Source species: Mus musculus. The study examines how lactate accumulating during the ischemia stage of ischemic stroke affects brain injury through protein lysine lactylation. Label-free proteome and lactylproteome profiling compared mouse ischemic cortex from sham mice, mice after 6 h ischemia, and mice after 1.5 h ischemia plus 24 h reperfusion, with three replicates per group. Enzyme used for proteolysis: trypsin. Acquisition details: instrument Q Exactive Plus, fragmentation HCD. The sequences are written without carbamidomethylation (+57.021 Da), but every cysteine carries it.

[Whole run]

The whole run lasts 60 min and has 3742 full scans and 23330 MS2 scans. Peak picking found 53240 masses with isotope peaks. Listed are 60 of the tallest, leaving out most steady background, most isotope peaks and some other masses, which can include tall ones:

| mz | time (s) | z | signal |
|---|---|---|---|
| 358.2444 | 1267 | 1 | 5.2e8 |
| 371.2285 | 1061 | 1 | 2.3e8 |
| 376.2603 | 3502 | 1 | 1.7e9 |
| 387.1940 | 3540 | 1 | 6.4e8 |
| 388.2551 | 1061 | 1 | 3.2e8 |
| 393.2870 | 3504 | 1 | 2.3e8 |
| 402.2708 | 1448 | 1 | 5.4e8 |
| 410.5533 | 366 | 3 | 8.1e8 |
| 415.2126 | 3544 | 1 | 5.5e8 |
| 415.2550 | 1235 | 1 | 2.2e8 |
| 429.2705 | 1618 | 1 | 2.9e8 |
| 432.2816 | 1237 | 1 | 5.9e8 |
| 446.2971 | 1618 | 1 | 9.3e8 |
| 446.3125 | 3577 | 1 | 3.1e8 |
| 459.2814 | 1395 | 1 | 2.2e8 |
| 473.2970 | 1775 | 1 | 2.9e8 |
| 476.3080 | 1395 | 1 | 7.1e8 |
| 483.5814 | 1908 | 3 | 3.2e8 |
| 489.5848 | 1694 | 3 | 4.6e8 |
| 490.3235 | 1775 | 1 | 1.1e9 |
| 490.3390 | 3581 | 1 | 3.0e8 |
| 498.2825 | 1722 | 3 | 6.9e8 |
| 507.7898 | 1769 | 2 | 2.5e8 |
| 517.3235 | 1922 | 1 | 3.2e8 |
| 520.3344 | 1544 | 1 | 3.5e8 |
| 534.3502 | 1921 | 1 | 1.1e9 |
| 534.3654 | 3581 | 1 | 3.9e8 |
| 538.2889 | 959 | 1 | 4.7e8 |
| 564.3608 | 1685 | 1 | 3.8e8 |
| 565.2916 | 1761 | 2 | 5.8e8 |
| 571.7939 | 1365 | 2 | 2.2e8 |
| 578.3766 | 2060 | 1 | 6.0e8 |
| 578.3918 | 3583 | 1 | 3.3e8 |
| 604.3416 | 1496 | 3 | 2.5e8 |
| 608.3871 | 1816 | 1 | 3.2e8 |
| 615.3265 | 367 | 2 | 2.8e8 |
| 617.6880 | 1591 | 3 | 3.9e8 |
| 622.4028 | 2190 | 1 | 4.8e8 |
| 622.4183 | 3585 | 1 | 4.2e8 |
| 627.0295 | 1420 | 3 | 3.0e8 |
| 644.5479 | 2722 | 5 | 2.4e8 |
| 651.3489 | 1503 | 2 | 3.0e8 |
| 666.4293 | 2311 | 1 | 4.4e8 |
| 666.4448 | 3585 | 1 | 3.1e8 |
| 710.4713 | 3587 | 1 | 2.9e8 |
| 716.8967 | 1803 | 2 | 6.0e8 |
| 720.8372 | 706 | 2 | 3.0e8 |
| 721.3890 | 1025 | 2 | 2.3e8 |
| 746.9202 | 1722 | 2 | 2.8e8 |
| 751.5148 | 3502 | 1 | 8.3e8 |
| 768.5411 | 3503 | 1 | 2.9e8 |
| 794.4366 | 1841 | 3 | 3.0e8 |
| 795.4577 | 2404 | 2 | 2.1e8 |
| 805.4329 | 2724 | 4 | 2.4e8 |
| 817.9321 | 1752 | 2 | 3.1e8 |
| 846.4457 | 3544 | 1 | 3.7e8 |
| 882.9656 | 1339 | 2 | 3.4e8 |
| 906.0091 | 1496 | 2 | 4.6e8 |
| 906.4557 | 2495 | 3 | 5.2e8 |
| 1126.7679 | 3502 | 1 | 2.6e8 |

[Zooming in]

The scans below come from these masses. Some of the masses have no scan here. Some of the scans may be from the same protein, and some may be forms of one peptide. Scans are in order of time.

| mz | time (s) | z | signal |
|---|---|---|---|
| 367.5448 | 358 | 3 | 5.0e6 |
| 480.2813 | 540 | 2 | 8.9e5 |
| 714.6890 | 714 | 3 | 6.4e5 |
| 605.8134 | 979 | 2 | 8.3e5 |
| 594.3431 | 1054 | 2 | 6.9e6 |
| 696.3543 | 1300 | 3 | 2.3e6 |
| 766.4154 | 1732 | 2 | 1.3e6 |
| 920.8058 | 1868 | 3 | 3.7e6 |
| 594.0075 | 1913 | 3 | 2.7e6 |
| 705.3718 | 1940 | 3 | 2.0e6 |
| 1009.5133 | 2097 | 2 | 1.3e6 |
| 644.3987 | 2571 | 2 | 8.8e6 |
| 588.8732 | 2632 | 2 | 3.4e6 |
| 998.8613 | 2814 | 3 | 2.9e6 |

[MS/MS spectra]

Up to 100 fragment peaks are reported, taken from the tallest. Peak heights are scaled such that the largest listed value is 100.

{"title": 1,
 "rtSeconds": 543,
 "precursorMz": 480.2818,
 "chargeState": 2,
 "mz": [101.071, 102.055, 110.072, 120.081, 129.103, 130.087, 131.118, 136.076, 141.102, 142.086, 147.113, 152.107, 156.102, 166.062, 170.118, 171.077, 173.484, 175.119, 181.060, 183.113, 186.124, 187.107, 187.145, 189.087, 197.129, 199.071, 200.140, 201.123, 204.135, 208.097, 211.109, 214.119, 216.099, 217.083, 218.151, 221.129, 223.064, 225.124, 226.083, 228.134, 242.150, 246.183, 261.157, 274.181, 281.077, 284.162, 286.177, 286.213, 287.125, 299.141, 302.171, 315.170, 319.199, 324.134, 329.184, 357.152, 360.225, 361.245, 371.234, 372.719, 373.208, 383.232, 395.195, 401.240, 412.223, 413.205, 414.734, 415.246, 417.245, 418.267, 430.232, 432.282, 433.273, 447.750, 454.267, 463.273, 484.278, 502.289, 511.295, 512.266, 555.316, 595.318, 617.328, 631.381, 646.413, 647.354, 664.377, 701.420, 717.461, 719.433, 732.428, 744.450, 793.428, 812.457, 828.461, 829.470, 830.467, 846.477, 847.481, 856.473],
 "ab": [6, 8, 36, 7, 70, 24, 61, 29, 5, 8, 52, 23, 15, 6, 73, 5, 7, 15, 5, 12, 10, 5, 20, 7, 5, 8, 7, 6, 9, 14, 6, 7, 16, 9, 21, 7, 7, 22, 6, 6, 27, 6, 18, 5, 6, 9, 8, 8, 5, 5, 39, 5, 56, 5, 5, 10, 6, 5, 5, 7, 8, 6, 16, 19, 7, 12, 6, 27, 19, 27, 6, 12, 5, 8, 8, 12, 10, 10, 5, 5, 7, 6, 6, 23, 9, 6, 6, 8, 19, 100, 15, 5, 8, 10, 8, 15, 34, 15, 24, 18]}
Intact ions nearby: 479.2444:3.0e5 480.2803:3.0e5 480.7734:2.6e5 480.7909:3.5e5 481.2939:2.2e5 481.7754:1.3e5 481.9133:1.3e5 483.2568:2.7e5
Suggested sequence: INTK[+86.0368]GVGGK
Reliability: 90%
Also possible: none
Source protein: Ras GTPase-activating protein-binding protein 2 (G3bp2, P97379)
Peaks accounted for: 147.11 -> y1, 204.14 -> y2, 261.16 -> y3, 360.23 -> y4, 417.25 -> y5, 631.38 -> y6, 732.43 -> y7, 846.48 -> y8, 228.13 -> b2, 329.18 -> b3, 129.10 -> y1-H2O, 130.09 -> y1-NH3, 186.12 -> y2-H2O, 187.11 -> y2-NH3, 828.46 -> y8-H2O, 414.73 -> y8-H2O++, 211.11 -> b2-NH3, 200.14 -> a2

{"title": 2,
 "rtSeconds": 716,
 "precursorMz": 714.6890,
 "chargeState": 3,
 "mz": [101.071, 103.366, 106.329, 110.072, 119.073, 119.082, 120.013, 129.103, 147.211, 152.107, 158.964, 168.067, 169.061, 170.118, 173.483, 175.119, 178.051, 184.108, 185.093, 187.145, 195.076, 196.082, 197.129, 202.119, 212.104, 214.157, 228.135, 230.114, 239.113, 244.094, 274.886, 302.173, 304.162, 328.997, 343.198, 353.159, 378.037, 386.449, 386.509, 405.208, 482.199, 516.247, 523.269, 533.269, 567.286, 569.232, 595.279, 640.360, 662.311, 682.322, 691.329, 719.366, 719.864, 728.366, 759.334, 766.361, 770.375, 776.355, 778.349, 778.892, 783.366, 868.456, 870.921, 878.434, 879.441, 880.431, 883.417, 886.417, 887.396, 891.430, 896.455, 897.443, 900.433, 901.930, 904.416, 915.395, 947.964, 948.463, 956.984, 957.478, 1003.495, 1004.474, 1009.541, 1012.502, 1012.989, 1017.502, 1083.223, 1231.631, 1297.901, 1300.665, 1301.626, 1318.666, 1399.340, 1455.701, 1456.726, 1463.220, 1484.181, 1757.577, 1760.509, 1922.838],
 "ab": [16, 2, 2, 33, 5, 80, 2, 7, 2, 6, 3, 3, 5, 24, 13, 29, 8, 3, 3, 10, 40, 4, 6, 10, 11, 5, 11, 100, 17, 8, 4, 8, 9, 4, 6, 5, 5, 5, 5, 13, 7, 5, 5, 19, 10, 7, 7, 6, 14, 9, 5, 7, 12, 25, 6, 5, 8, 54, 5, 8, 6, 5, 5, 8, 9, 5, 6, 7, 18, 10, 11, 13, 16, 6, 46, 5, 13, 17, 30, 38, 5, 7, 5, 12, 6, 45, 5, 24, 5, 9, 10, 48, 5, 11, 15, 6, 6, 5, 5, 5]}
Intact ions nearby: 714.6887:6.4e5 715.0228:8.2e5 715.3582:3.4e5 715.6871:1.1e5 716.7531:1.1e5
Suggested sequence: TQLNETHSK[+86.0368]LQNEQTER
Reliability: 90%
Also possible: none
Source protein: Kinectin (Ktn1, Q61595)
Peaks accounted for: 175.12 -> y1, 304.16 -> y2, 405.21 -> y3, 533.27 -> y4, 662.31 -> y5, 776.36 -> y6, 904.42 -> y7, 1017.50 -> y8, 1231.63 -> y9, 1318.67 -> y10, 728.37 -> y11++, 778.89 -> y12++, 900.43 -> y14++, 956.98 -> y15++, 230.11 -> b2, 343.20 -> b3, 516.25 -> y4-NH3, 759.33 -> y6-NH3, 887.40 -> y7-NH3, 1300.67 -> y10-H2O, 1301.63 -> y10-NH3, 719.37 -> y11-H2O++, 770.38 -> y12-NH3++, 891.43 -> y14-H2O++, 947.96 -> y15-H2O++, 948.46 -> y15-NH3++, 1012.50 -> y16-NH3++, 212.10 -> b2-H2O, 202.12 -> a2, 228.14 -> int LN, 239.11 -> int TH, 244.09 -> int NE, 302.17 -> int SK[+86.0368], 482.20 -> int NETH, 101.07 -> imm Q, 110.07 -> imm H, 957.48 -> y15++ iso1

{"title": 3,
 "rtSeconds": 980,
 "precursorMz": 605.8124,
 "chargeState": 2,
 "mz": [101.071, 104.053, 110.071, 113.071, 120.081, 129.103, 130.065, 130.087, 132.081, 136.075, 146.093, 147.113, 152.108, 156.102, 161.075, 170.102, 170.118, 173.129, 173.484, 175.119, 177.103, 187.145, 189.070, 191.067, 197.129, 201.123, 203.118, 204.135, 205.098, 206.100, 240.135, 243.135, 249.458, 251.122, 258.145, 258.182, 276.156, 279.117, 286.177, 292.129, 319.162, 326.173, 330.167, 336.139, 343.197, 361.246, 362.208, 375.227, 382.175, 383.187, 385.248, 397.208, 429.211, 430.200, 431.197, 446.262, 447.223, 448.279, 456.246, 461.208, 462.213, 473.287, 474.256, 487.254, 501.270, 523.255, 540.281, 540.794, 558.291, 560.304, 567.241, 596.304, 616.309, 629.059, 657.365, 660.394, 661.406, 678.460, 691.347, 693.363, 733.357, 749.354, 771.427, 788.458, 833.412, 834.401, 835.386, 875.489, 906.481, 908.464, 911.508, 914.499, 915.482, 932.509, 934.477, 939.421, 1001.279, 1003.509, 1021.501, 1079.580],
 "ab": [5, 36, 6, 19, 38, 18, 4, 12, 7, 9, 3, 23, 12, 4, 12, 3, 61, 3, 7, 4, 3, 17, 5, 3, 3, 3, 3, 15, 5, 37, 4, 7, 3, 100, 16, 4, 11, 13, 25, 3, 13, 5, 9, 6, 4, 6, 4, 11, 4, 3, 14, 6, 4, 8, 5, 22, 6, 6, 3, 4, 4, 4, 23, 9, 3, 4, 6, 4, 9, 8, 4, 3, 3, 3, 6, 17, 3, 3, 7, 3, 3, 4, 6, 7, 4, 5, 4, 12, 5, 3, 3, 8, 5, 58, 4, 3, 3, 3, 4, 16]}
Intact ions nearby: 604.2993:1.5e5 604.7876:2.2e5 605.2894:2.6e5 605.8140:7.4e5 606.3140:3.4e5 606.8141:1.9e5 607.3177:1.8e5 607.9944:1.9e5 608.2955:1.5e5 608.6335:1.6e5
Suggested sequence: MFGSQK[+86.0368]AVEK
Reliability: 90%
Also possible: none
Source protein: Potassium/sodium hyperpolarization-activated cyclic nucleotide-gated channel 1 (Hcn1, O88704)
Peaks accounted for: 147.11 -> y1, 276.16 -> y2, 375.23 -> y3, 446.26 -> y4, 660.39 -> y5, 788.46 -> y6, 875.49 -> y7, 932.51 -> y8, 1079.58 -> y9, 279.12 -> b2, 336.14 -> b3, 383.19 -> b6++, 129.10 -> y1-H2O, 130.09 -> y1-NH3, 258.15 -> y2-H2O, 771.43 -> y6-NH3, 914.50 -> y8-H2O, 915.48 -> y8-NH3, 251.12 -> a2, 177.10 -> int FG-CO, 205.10 -> int FG, 258.18 -> int K[+86.0368]A-CO, 286.18 -> int K[+86.0368]A, 292.13 -> int FGS, 343.20 -> int QK[+86.0368], 385.25 -> int K[+86.0368]AV, 487.25 -> int GSQK[+86.0368], 501.27 -> int SQK[+86.0368]A, 101.07 -> imm Q, 104.05 -> imm M, 120.08 -> imm F

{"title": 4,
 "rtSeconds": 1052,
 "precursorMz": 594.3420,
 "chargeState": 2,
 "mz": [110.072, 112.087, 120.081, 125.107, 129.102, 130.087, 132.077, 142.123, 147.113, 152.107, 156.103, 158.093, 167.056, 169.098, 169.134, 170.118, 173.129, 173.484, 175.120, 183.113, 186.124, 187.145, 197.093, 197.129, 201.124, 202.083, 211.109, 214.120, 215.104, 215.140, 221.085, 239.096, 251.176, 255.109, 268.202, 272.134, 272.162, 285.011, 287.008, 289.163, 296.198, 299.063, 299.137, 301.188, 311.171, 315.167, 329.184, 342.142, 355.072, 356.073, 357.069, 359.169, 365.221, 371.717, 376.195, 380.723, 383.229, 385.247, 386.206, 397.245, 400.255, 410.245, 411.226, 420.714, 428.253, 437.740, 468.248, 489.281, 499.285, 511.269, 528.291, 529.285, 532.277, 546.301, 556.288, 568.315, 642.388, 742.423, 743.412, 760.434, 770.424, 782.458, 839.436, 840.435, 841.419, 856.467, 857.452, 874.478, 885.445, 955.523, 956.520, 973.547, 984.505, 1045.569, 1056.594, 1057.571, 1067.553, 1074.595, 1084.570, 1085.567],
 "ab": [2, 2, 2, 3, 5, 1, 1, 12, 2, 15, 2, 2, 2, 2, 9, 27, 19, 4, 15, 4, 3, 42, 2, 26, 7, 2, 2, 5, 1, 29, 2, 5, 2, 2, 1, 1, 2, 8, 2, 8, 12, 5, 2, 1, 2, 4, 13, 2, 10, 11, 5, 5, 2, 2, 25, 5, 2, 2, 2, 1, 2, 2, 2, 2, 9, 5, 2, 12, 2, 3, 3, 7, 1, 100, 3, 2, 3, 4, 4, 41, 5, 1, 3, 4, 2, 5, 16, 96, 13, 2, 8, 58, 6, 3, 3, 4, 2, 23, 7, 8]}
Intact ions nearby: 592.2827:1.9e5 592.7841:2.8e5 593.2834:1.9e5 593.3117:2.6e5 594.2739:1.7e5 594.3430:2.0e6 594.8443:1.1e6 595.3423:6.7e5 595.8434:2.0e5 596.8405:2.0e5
Suggested sequence: LTVNK[+86.0368]GLSNR
Reliability: 90%
Also possible: none
Source protein: Mitochondrial import receptor subunit TOM40 homolog (Tomm40, Q9QYA2)
Peaks accounted for: 175.12 -> y1, 289.16 -> y2, 376.20 -> y3, 489.28 -> y4, 546.30 -> y5, 760.43 -> y6, 380.72 -> y6++, 874.48 -> y7, 437.74 -> y7++, 973.55 -> y8, 1074.60 -> y9, 215.14 -> b2, 428.25 -> b4, 642.39 -> b5, 158.09 -> y1-NH3, 272.13 -> y2-NH3, 359.17 -> y3-NH3, 528.29 -> y5-H2O, 742.42 -> y6-H2O, 743.41 -> y6-NH3, 371.72 -> y6-H2O++, 856.47 -> y7-H2O, 857.45 -> y7-NH3, 956.52 -> y8-NH3, 1056.59 -> y9-H2O, 1057.57 -> y9-NH3, 529.29 -> y9-NH3++, 197.13 -> b2-H2O, 296.20 -> b3-H2O, 410.25 -> b4-H2O, 411.23 -> b4-NH3, 187.15 -> a2, 400.26 -> a4, 173.13 -> int TV-CO, 183.11 -> int TV-H2O, 186.12 -> int VN-CO, 201.12 -> int TV, 202.08 -> int SN, 214.12 -> int VN, 272.16 -> int K[+86.0368]G, 301.19 -> int NK[+86.0368]-CO, 315.17 -> int TVN, 329.18 -> int NK[+86.0368], 385.25 -> int K[+86.0368]GL, 386.21 -> int NK[+86.0368]G, 112.09 -> imm R-NH3

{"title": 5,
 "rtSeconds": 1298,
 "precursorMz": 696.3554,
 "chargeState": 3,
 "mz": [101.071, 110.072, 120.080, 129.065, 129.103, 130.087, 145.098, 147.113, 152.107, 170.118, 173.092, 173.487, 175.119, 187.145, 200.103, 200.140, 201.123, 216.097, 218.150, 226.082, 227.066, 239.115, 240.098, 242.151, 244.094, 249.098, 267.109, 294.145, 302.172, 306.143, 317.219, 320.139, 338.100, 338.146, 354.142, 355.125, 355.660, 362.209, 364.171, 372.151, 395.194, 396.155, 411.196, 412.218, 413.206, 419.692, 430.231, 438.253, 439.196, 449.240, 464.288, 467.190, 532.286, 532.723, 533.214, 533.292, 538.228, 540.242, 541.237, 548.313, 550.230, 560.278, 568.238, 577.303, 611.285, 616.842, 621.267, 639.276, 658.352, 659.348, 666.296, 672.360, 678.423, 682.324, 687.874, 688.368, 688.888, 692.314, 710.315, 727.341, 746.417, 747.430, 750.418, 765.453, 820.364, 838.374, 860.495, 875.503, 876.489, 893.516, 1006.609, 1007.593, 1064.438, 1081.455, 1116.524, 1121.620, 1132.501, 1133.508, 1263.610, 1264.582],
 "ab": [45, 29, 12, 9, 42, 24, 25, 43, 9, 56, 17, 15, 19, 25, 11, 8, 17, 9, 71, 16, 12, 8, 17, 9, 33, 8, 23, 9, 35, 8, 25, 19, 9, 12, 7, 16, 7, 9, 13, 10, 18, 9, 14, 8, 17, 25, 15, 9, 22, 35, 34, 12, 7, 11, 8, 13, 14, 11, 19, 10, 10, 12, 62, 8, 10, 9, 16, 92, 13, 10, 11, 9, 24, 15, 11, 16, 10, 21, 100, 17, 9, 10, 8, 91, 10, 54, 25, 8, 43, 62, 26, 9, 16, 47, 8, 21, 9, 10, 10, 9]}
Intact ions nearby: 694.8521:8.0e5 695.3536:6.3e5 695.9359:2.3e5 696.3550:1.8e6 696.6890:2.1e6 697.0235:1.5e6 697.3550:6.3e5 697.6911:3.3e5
Suggested sequence: TAEHEAAQQDLQSK[+86.0368]FVAK
Reliability: 90%
Also possible: none
Source protein: Kinectin (Ktn1, Q61595)
Peaks accounted for: 147.11 -> y1, 218.15 -> y2, 317.22 -> y3, 464.29 -> y4, 678.42 -> y5, 765.45 -> y6, 893.52 -> y7, 1006.61 -> y8, 1121.62 -> y9, 173.09 -> b2, 439.20 -> b4, 568.24 -> b5, 639.28 -> b6, 320.14 -> b6++, 710.32 -> b7, 355.66 -> b7++, 838.37 -> b8, 419.69 -> b8++, 1081.46 -> b10, 541.24 -> b10++, 129.10 -> y1-H2O, 130.09 -> y1-NH3, 200.14 -> y2-H2O, 201.12 -> y2-NH3, 747.43 -> y6-H2O, 875.50 -> y7-H2O, 876.49 -> y7-NH3, 438.25 -> y7-H2O++, 616.84 -> y10-NH3++, 550.23 -> b5-H2O, 621.27 -> b6-H2O, 820.36 -> b8-H2O, 1064.44 -> b10-NH3, 532.72 -> b10-NH3++, 145.10 -> a2, 540.24 -> a5, 611.29 -> a6, 200.10 -> int AQ, 216.10 -> int QS, 239.12 -> int EH-CO, 242.15 -> int LQ, 244.09 -> int QD, 249.10 -> int EH-H2O, 267.11 -> int EH, 302.17 -> int SK[+86.0368], 338.15 -> int AEH, 362.21 -> int K[+86.0368]F, 372.15 -> int QQD, 396.16 -> int EHE, 412.22 -> int QSK[+86.0368]-H2O, 430.23 -> int QSK[+86.0368], 449.24 -> int SK[+86.0368]F, 467.19 -> int AEHE, 548.31 -> int SK[+86.0368]FV, 577.30 -> int QSK[+86.0368]F, 101.07 -> imm Q, 110.07 -> imm H, 120.08 -> imm F

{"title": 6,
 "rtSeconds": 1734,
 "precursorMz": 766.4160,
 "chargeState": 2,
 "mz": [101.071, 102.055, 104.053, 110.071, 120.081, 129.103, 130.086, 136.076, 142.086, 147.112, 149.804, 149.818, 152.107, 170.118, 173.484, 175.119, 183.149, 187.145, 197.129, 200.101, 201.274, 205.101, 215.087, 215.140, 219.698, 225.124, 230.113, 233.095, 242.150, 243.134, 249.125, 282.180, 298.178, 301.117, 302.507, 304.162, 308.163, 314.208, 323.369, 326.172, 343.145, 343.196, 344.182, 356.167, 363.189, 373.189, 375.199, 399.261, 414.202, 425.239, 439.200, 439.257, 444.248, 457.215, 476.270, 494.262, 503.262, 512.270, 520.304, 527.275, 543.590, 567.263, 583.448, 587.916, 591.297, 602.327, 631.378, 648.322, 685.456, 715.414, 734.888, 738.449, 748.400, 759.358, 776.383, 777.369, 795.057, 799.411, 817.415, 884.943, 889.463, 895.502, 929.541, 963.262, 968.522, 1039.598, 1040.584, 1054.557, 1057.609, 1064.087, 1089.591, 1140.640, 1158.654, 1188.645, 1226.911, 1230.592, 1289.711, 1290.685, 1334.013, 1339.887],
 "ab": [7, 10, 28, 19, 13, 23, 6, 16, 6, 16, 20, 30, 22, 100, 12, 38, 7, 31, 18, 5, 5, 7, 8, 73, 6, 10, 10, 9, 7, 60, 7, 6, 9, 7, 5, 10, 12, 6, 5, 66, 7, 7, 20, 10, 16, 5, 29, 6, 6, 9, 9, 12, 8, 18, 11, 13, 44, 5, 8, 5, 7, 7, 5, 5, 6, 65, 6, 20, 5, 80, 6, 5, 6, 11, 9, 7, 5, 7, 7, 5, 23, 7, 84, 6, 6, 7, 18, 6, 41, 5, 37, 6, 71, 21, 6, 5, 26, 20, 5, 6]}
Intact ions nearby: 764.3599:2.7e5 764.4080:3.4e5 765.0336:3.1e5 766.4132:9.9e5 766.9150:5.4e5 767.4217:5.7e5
Suggested sequence: ELMTQK[+86.0368]LVQAER
Reliability: 90%
Also possible: none
Source protein: Rootletin (Crocc, Q8CJ40)
Peaks accounted for: 175.12 -> y1, 304.16 -> y2, 375.20 -> y3, 503.26 -> y4, 602.33 -> y5, 715.41 -> y6, 929.54 -> y7, 1057.61 -> y8, 1158.65 -> y9, 1289.71 -> y10, 243.13 -> b2, 817.42 -> b6, 1039.60 -> y8-H2O, 1040.58 -> y8-NH3, 520.30 -> y8-H2O++, 1140.64 -> y9-H2O, 225.12 -> b2-H2O, 356.17 -> b3-H2O, 457.22 -> b4-H2O, 799.41 -> b6-H2O, 102.06 -> a1, 215.14 -> a2, 205.10 -> int MT-CO, 215.09 -> int MT-H2O, 230.11 -> int TQ, 233.10 -> int MT, 343.20 -> int QK[+86.0368], 444.25 -> int TQK[+86.0368], 101.07 -> imm Q, 104.05 -> imm M

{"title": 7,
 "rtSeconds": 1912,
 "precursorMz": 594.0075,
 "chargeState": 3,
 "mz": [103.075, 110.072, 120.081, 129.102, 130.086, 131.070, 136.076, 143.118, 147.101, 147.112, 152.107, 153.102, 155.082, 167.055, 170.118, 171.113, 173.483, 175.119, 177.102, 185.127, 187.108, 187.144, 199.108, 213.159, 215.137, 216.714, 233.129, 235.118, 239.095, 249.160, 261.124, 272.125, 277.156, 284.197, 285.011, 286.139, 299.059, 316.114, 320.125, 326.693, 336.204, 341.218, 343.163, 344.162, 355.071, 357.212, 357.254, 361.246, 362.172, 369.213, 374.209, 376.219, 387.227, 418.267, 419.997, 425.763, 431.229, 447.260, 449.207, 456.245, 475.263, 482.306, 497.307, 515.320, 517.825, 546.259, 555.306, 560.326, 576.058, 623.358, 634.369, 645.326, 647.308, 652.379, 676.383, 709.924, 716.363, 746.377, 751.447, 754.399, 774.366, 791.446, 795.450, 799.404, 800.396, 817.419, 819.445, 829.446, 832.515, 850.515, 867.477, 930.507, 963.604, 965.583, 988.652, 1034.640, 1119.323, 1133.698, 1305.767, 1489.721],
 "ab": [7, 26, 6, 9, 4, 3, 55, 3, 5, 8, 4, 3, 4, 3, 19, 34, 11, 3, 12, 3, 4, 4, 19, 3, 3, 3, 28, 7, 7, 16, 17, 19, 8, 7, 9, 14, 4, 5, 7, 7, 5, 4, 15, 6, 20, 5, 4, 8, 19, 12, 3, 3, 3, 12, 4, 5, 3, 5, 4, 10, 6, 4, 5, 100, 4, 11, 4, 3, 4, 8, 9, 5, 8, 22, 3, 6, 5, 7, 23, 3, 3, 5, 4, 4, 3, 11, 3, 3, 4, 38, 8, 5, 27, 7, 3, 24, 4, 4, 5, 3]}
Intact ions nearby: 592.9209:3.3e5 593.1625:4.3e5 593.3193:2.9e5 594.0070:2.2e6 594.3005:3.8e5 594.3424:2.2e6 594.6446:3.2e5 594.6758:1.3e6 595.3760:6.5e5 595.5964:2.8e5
Suggested sequence: TPYLGDVAIVVHPGK[+86.0368]K
Reliability: 90%
Also possible: none
Source protein: Dihydropyrimidinase-related protein 5 (Dpysl5, Q9EQF6)
Peaks accounted for: 147.11 -> y1, 361.25 -> y2, 418.27 -> y3, 515.32 -> y4, 652.38 -> y5, 326.69 -> y5++, 751.45 -> y6, 850.52 -> y7, 425.76 -> y7++, 963.60 -> y8, 482.31 -> y8++, 1034.64 -> y9, 517.83 -> y9++, 1133.70 -> y10, 1305.77 -> y12, 709.92 -> y13++, 791.45 -> y14++, 560.33 -> y15+++, 199.11 -> b2, 362.17 -> b3, 475.26 -> b4, 647.31 -> b6, 746.38 -> b7, 817.42 -> b8, 930.51 -> b9, 129.10 -> y1-H2O, 130.09 -> y1-NH3, 497.31 -> y4-H2O, 344.16 -> b3-H2O, 799.40 -> b8-H2O, 171.11 -> a2, 447.26 -> a4, 155.08 -> int PG, 213.16 -> int IV, 233.13 -> int PY-CO, 235.12 -> int HP, 249.16 -> int YL-CO, 261.12 -> int PY, 272.13 -> int GDV, 277.16 -> int YL, 284.20 -> int VAI, 286.14 -> int LGD, 336.20 -> int VVH, 343.16 -> int GDVA, 369.21 -> int PGK[+86.0368], 374.21 -> int PYL, 431.23 -> int PYLG, 449.21 -> int YLGD, 546.26 -> int PYLGD, 645.33 -> int PYLGDV, 110.07 -> imm H, 136.08 -> imm Y

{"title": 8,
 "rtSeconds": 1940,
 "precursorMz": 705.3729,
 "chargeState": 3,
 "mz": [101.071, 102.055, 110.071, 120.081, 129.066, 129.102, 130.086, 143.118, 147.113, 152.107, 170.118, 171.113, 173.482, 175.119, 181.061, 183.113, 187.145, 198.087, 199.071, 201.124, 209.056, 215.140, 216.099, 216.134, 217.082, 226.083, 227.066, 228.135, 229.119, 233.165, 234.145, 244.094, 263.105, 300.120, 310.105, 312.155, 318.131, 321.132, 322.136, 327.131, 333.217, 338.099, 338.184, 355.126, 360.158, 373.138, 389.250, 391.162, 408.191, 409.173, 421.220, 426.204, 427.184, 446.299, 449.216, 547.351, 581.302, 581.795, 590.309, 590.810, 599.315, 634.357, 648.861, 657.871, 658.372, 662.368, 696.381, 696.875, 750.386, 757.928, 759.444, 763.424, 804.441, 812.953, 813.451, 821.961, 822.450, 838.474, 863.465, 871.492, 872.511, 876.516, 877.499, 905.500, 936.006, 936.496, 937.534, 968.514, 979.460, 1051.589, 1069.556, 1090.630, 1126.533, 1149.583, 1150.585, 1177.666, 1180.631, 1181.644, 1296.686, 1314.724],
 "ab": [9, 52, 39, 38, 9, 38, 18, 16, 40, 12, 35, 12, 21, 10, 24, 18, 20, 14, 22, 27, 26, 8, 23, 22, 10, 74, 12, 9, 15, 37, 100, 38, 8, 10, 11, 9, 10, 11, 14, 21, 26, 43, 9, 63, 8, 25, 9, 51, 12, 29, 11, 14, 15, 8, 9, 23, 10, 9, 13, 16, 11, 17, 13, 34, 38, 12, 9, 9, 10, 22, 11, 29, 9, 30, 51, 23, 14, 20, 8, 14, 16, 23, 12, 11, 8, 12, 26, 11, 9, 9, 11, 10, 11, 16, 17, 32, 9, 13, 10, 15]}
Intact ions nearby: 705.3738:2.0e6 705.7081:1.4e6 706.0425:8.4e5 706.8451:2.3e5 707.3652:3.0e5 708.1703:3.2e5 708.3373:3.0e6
Suggested sequence: ENEVQSLHSK[+86.0368]LTDTLVSK
Reliability: 90%
Also possible: none
Source protein: Kinectin (Ktn1, Q61595)
Peaks accounted for: 147.11 -> y1, 234.15 -> y2, 333.22 -> y3, 446.30 -> y4, 547.35 -> y5, 662.37 -> y6, 763.42 -> y7, 876.52 -> y8, 1090.63 -> y9, 1177.67 -> y10, 1314.72 -> y11, 657.87 -> y11++, 757.93 -> y13++, 821.96 -> y14++, 871.49 -> y15++, 936.01 -> y16++, 244.09 -> b2, 373.14 -> b3, 129.10 -> y1-H2O, 130.09 -> y1-NH3, 216.13 -> y2-H2O, 215.14 -> y4-NH3++, 648.86 -> y11-H2O++, 812.95 -> y14-H2O++, 813.45 -> y14-NH3++, 226.08 -> b2-H2O, 227.07 -> b2-NH3, 355.13 -> b3-H2O, 102.06 -> a1, 216.10 -> a2, 183.11 -> int SL-H2O, 199.07 -> int TD-H2O, 201.12 -> int SL, 217.08 -> int TD, 228.14 -> int VQ, 229.12 -> int EV, 300.12 -> int TDT-H2O, 318.13 -> int TDT, 338.18 -> int SLH, 101.07 -> imm Q, 110.07 -> imm H, 658.37 -> y11++ iso1

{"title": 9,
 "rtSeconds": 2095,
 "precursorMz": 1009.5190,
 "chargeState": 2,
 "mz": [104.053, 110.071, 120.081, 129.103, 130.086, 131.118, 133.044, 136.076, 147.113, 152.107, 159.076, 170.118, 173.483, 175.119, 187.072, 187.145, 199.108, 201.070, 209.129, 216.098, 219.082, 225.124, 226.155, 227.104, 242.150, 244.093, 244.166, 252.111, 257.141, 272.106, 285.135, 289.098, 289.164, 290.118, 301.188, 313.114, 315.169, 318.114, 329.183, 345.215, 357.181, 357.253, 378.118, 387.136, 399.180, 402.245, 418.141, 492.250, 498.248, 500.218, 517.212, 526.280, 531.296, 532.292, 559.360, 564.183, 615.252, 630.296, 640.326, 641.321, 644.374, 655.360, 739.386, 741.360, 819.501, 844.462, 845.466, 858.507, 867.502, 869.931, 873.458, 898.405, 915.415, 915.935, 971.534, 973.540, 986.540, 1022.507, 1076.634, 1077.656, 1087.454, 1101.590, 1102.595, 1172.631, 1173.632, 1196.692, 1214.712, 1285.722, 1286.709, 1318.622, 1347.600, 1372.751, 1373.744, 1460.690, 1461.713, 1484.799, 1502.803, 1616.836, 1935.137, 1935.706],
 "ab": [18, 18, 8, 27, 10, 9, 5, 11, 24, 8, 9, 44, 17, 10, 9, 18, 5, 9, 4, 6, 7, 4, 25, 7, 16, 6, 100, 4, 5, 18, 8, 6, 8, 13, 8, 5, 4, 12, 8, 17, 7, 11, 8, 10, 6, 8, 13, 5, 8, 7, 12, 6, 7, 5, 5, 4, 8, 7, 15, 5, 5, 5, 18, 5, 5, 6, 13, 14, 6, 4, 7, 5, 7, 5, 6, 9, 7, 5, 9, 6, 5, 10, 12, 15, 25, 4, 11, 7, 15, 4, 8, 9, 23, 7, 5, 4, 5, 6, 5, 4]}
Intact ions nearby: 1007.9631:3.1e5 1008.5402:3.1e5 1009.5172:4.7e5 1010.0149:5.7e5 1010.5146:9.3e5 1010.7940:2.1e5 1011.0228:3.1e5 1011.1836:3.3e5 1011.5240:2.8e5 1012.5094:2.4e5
Suggested sequence: MSALNESLAQDK[+86.0368]LELNR
Reliability: 90%
Also possible: none
Source protein: Rootletin (Crocc, Q8CJ40)
Peaks accounted for: 175.12 -> y1, 289.16 -> y2, 402.25 -> y3, 531.30 -> y4, 644.37 -> y5, 858.51 -> y6, 973.54 -> y7, 1101.59 -> y8, 1172.63 -> y9, 1285.72 -> y10, 1372.75 -> y11, 219.08 -> b2, 290.12 -> b3, 201.07 -> b2-H2O, 272.11 -> b3-H2O, 500.22 -> b5-NH3, 104.05 -> imm M, 1102.60 -> y8 iso1

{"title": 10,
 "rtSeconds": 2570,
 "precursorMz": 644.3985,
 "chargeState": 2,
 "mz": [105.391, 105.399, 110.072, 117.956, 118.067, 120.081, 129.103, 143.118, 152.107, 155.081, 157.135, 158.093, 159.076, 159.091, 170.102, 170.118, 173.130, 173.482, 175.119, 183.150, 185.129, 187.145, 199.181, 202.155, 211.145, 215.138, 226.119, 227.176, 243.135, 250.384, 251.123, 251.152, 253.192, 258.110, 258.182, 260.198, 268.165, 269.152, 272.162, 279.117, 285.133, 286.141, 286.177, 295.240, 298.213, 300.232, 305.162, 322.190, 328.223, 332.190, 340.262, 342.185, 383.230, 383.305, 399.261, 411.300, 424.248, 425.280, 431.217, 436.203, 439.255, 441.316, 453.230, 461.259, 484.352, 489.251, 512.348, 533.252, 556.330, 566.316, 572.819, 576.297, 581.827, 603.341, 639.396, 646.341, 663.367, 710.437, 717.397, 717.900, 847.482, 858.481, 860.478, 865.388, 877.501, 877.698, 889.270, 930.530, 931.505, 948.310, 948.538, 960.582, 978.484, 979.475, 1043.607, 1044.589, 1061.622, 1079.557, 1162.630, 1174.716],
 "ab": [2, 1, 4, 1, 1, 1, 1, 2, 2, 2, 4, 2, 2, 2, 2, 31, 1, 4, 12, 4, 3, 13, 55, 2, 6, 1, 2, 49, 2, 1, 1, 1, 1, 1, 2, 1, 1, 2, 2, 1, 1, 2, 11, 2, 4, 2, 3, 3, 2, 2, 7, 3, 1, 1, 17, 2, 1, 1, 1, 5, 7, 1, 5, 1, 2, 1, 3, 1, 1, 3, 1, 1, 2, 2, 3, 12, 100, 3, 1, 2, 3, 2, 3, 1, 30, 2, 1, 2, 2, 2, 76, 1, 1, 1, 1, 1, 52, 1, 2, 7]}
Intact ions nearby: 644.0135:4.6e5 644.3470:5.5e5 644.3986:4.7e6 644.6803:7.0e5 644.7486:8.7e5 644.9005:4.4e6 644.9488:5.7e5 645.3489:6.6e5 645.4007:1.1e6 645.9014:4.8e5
Suggested sequence: ILIAK[+86.0368]PIMFR
Reliability: 90%
Also possible: none
Source protein: Ras GTPase-activating protein-binding protein 2 (G3bp2, P97379)
Peaks accounted for: 175.12 -> y1, 322.19 -> y2, 453.23 -> y3, 566.32 -> y4, 663.37 -> y5, 332.19 -> y5++, 877.50 -> y6, 439.26 -> y6++, 948.54 -> y7, 1061.62 -> y8, 1174.72 -> y9, 227.18 -> b2, 340.26 -> b3, 411.30 -> b4, 158.09 -> y1-NH3, 305.16 -> y2-NH3, 436.20 -> y3-NH3, 646.34 -> y5-NH3, 860.48 -> y6-NH3, 931.51 -> y7-NH3, 1044.59 -> y8-NH3, 199.18 -> a2, 383.31 -> a4, 157.14 -> int IA-CO, 183.15 -> int PI-CO, 185.13 -> int IA, 211.15 -> int PI, 251.12 -> int MF-CO, 258.18 -> int AK[+86.0368]-CO, 279.12 -> int MF, 286.18 -> int AK[+86.0368], 298.21 -> int LIA, 342.19 -> int PIM, 383.23 -> int AK[+86.0368]P, 399.26 -> int IAK[+86.0368], 425.28 -> int K[+86.0368]PI, 512.35 -> int LIAK[+86.0368], 120.08 -> imm F

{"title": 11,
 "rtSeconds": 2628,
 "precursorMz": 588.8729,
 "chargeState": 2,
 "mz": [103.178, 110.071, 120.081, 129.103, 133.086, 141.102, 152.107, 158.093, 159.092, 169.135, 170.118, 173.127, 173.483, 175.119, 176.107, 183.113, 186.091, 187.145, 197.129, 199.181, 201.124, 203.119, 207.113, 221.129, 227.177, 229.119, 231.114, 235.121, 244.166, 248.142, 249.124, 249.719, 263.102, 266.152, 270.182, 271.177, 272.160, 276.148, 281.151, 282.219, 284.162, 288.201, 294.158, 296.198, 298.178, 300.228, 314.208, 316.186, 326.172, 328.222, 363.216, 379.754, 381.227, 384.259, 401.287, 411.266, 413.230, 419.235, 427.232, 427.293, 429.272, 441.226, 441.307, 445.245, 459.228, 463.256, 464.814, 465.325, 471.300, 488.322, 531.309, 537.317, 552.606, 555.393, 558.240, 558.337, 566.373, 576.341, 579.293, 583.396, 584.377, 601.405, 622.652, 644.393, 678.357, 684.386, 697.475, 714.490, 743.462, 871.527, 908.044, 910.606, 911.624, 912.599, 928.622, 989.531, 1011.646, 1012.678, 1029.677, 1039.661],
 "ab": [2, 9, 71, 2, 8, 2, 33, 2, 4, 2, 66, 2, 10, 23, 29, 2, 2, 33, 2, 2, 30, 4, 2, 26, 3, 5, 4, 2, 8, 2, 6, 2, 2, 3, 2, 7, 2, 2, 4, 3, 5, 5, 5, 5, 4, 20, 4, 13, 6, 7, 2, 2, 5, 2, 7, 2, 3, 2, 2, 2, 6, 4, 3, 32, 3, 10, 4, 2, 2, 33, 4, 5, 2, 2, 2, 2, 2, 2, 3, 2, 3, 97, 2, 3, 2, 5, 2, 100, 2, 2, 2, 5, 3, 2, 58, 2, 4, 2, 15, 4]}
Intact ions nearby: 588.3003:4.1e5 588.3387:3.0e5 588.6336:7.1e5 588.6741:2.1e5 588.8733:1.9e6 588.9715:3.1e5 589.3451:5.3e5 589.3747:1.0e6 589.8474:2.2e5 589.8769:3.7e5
Suggested sequence: FTK[+86.0368]ILSLLR
Reliability: 90%
Also possible: none
Source protein: Potassium/sodium hyperpolarization-activated cyclic nucleotide-gated channel 1 (Hcn1, O88704) (or a close relative)
Peaks accounted for: 175.12 -> y1, 288.20 -> y2, 401.29 -> y3, 488.32 -> y4, 601.41 -> y5, 714.49 -> y6, 928.62 -> y7, 464.81 -> y7++, 1029.68 -> y8, 249.12 -> b2, 463.26 -> b3, 576.34 -> b4, 158.09 -> y1-NH3, 271.18 -> y2-NH3, 384.26 -> y3-NH3, 583.40 -> y5-H2O, 584.38 -> y5-NH3, 910.61 -> y7-H2O, 231.11 -> b2-H2O, 445.25 -> b3-H2O, 558.34 -> b4-H2O, 871.53 -> b7-H2O, 221.13 -> a2, 173.13 -> int LS-CO, 183.11 -> int LS-H2O, 199.18 -> int IL-CO, 201.12 -> int LS, 227.18 -> int IL, 296.20 -> int ILS-H2O, 298.18 -> int TK[+86.0368]-H2O, 300.23 -> int K[+86.0368]I-CO, 314.21 -> int ILS, 316.19 -> int TK[+86.0368], 328.22 -> int K[+86.0368]I, 427.29 -> int ILSL, 429.27 -> int TK[+86.0368]I, 441.31 -> int K[+86.0368]IL, 120.08 -> imm F

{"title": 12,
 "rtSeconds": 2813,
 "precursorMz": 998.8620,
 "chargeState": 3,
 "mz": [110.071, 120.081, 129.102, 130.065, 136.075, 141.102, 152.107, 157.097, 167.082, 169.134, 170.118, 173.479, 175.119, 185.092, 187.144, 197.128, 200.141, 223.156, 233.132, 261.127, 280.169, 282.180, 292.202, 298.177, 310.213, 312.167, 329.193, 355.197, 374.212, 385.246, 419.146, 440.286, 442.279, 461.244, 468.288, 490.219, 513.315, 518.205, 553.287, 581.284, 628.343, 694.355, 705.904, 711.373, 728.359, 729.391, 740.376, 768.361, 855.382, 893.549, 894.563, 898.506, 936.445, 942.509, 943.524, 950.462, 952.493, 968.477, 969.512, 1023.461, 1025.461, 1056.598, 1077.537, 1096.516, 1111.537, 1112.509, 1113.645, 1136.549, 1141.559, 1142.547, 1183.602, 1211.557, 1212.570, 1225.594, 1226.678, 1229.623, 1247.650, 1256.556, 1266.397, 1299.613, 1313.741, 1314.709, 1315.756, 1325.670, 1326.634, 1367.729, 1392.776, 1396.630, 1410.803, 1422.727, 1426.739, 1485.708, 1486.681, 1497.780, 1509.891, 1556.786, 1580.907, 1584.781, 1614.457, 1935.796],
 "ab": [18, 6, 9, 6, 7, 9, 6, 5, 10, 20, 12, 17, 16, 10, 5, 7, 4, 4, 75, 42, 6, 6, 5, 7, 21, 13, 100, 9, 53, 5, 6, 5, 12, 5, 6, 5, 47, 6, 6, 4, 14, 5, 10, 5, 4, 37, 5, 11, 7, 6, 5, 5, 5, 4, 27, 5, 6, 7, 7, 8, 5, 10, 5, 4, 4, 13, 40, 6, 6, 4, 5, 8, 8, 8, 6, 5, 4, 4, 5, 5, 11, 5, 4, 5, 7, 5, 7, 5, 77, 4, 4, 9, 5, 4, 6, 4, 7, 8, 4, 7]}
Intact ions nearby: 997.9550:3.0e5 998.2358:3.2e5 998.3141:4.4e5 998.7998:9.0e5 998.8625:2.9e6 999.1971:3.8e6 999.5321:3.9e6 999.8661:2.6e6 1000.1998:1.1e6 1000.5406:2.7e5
Suggested sequence: M[+15.9949]LISSEDVLHSWAVPSLGLK[+86.0368]TDAIPGR
Reliability: 90%
Also possible: none
Source protein: Cytochrome c oxidase subunit 2 (Mtco2, P00405)
Peaks accounted for: 175.12 -> y1, 329.19 -> y3, 442.28 -> y4, 513.32 -> y5, 628.34 -> y6, 729.39 -> y7, 943.52 -> y8, 1056.60 -> y9, 1313.74 -> y12, 1410.80 -> y13, 705.90 -> y13++, 1580.91 -> y15, 1367.73 -> y25++, 261.13 -> b2, 374.21 -> b3, 461.24 -> b4, 1141.56 -> b10, 1485.71 -> b13, 1584.78 -> b14, 312.17 -> y3-NH3, 711.37 -> y7-H2O, 1392.78 -> y13-H2O, 197.13 -> b2-CH4SO, 310.21 -> b3-CH4SO, 233.13 -> a2, 1556.79 -> a14, 1497.78 -> precursor++, 157.10 -> int PS-CO, 167.08 -> int PS-H2O, 185.09 -> int PS, 282.18 -> int AIP, 298.18 -> int PSL, 355.20 -> int AVPS, 385.25 -> int GLK[+86.0368], 110.07 -> imm H

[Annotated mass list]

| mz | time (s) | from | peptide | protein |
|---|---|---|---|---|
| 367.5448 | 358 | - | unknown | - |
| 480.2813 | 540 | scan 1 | INTK[+86.0368]GVGGK | G3bp2 |
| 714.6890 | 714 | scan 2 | TQLNETHSK[+86.0368]LQNEQTER | Ktn1 |
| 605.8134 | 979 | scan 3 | MFGSQK[+86.0368]AVEK | Hcn1 |
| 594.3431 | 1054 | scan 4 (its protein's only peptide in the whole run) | LTVNK[+86.0368]GLSNR | Tomm40 (rests on one peptide) |
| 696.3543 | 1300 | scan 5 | TAEHEAAQQDLQSK[+86.0368]FVAK | Ktn1 |
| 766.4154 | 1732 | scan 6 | ELMTQK[+86.0368]LVQAER | Crocc |
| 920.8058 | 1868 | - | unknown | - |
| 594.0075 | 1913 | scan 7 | TPYLGDVAIVVHPGK[+86.0368]K | Dpysl5 |
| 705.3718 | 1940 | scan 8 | ENEVQSLHSK[+86.0368]LTDTLVSK | Ktn1 |
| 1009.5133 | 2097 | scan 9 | MSALNESLAQDK[+86.0368]LELNR | Crocc |
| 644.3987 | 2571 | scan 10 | ILIAK[+86.0368]PIMFR | G3bp2 |
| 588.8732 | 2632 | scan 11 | FTK[+86.0368]ILSLLR | Hcn1 (or a close relative) |
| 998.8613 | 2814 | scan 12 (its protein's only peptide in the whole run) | M[+15.9949]LISSEDVLHSWAVPSLGLK[+86.0368]TDAIPGR | Mtco2 (rests on one peptide) |

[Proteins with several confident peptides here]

- Scans 1 and 10: 2 peptides of Ras GTPase-activating protein-binding protein 2 (G3bp2, P97379). These scans cover residues 362-370 and 388-397 of its 482 residues.
- Scans 2, 5 and 8: 3 peptides of Kinectin (Ktn1, Q61595). These scans cover residues 511-546 and 1236-1252 of its 1327 residues.
- Scans 3 and 11: 2 peptides of Potassium/sodium hyperpolarization-activated cyclic nucleotide-gated channel 1 (Hcn1, O88704). These scans cover residues 102-111 and 248-256 of its 910 residues. 1 of the peptides could also come from a close relative.
- Scans 6 and 9: 2 peptides of Rootletin (Crocc, Q8CJ40). These scans cover residues 742-758 and 968-979 of its 2009 residues.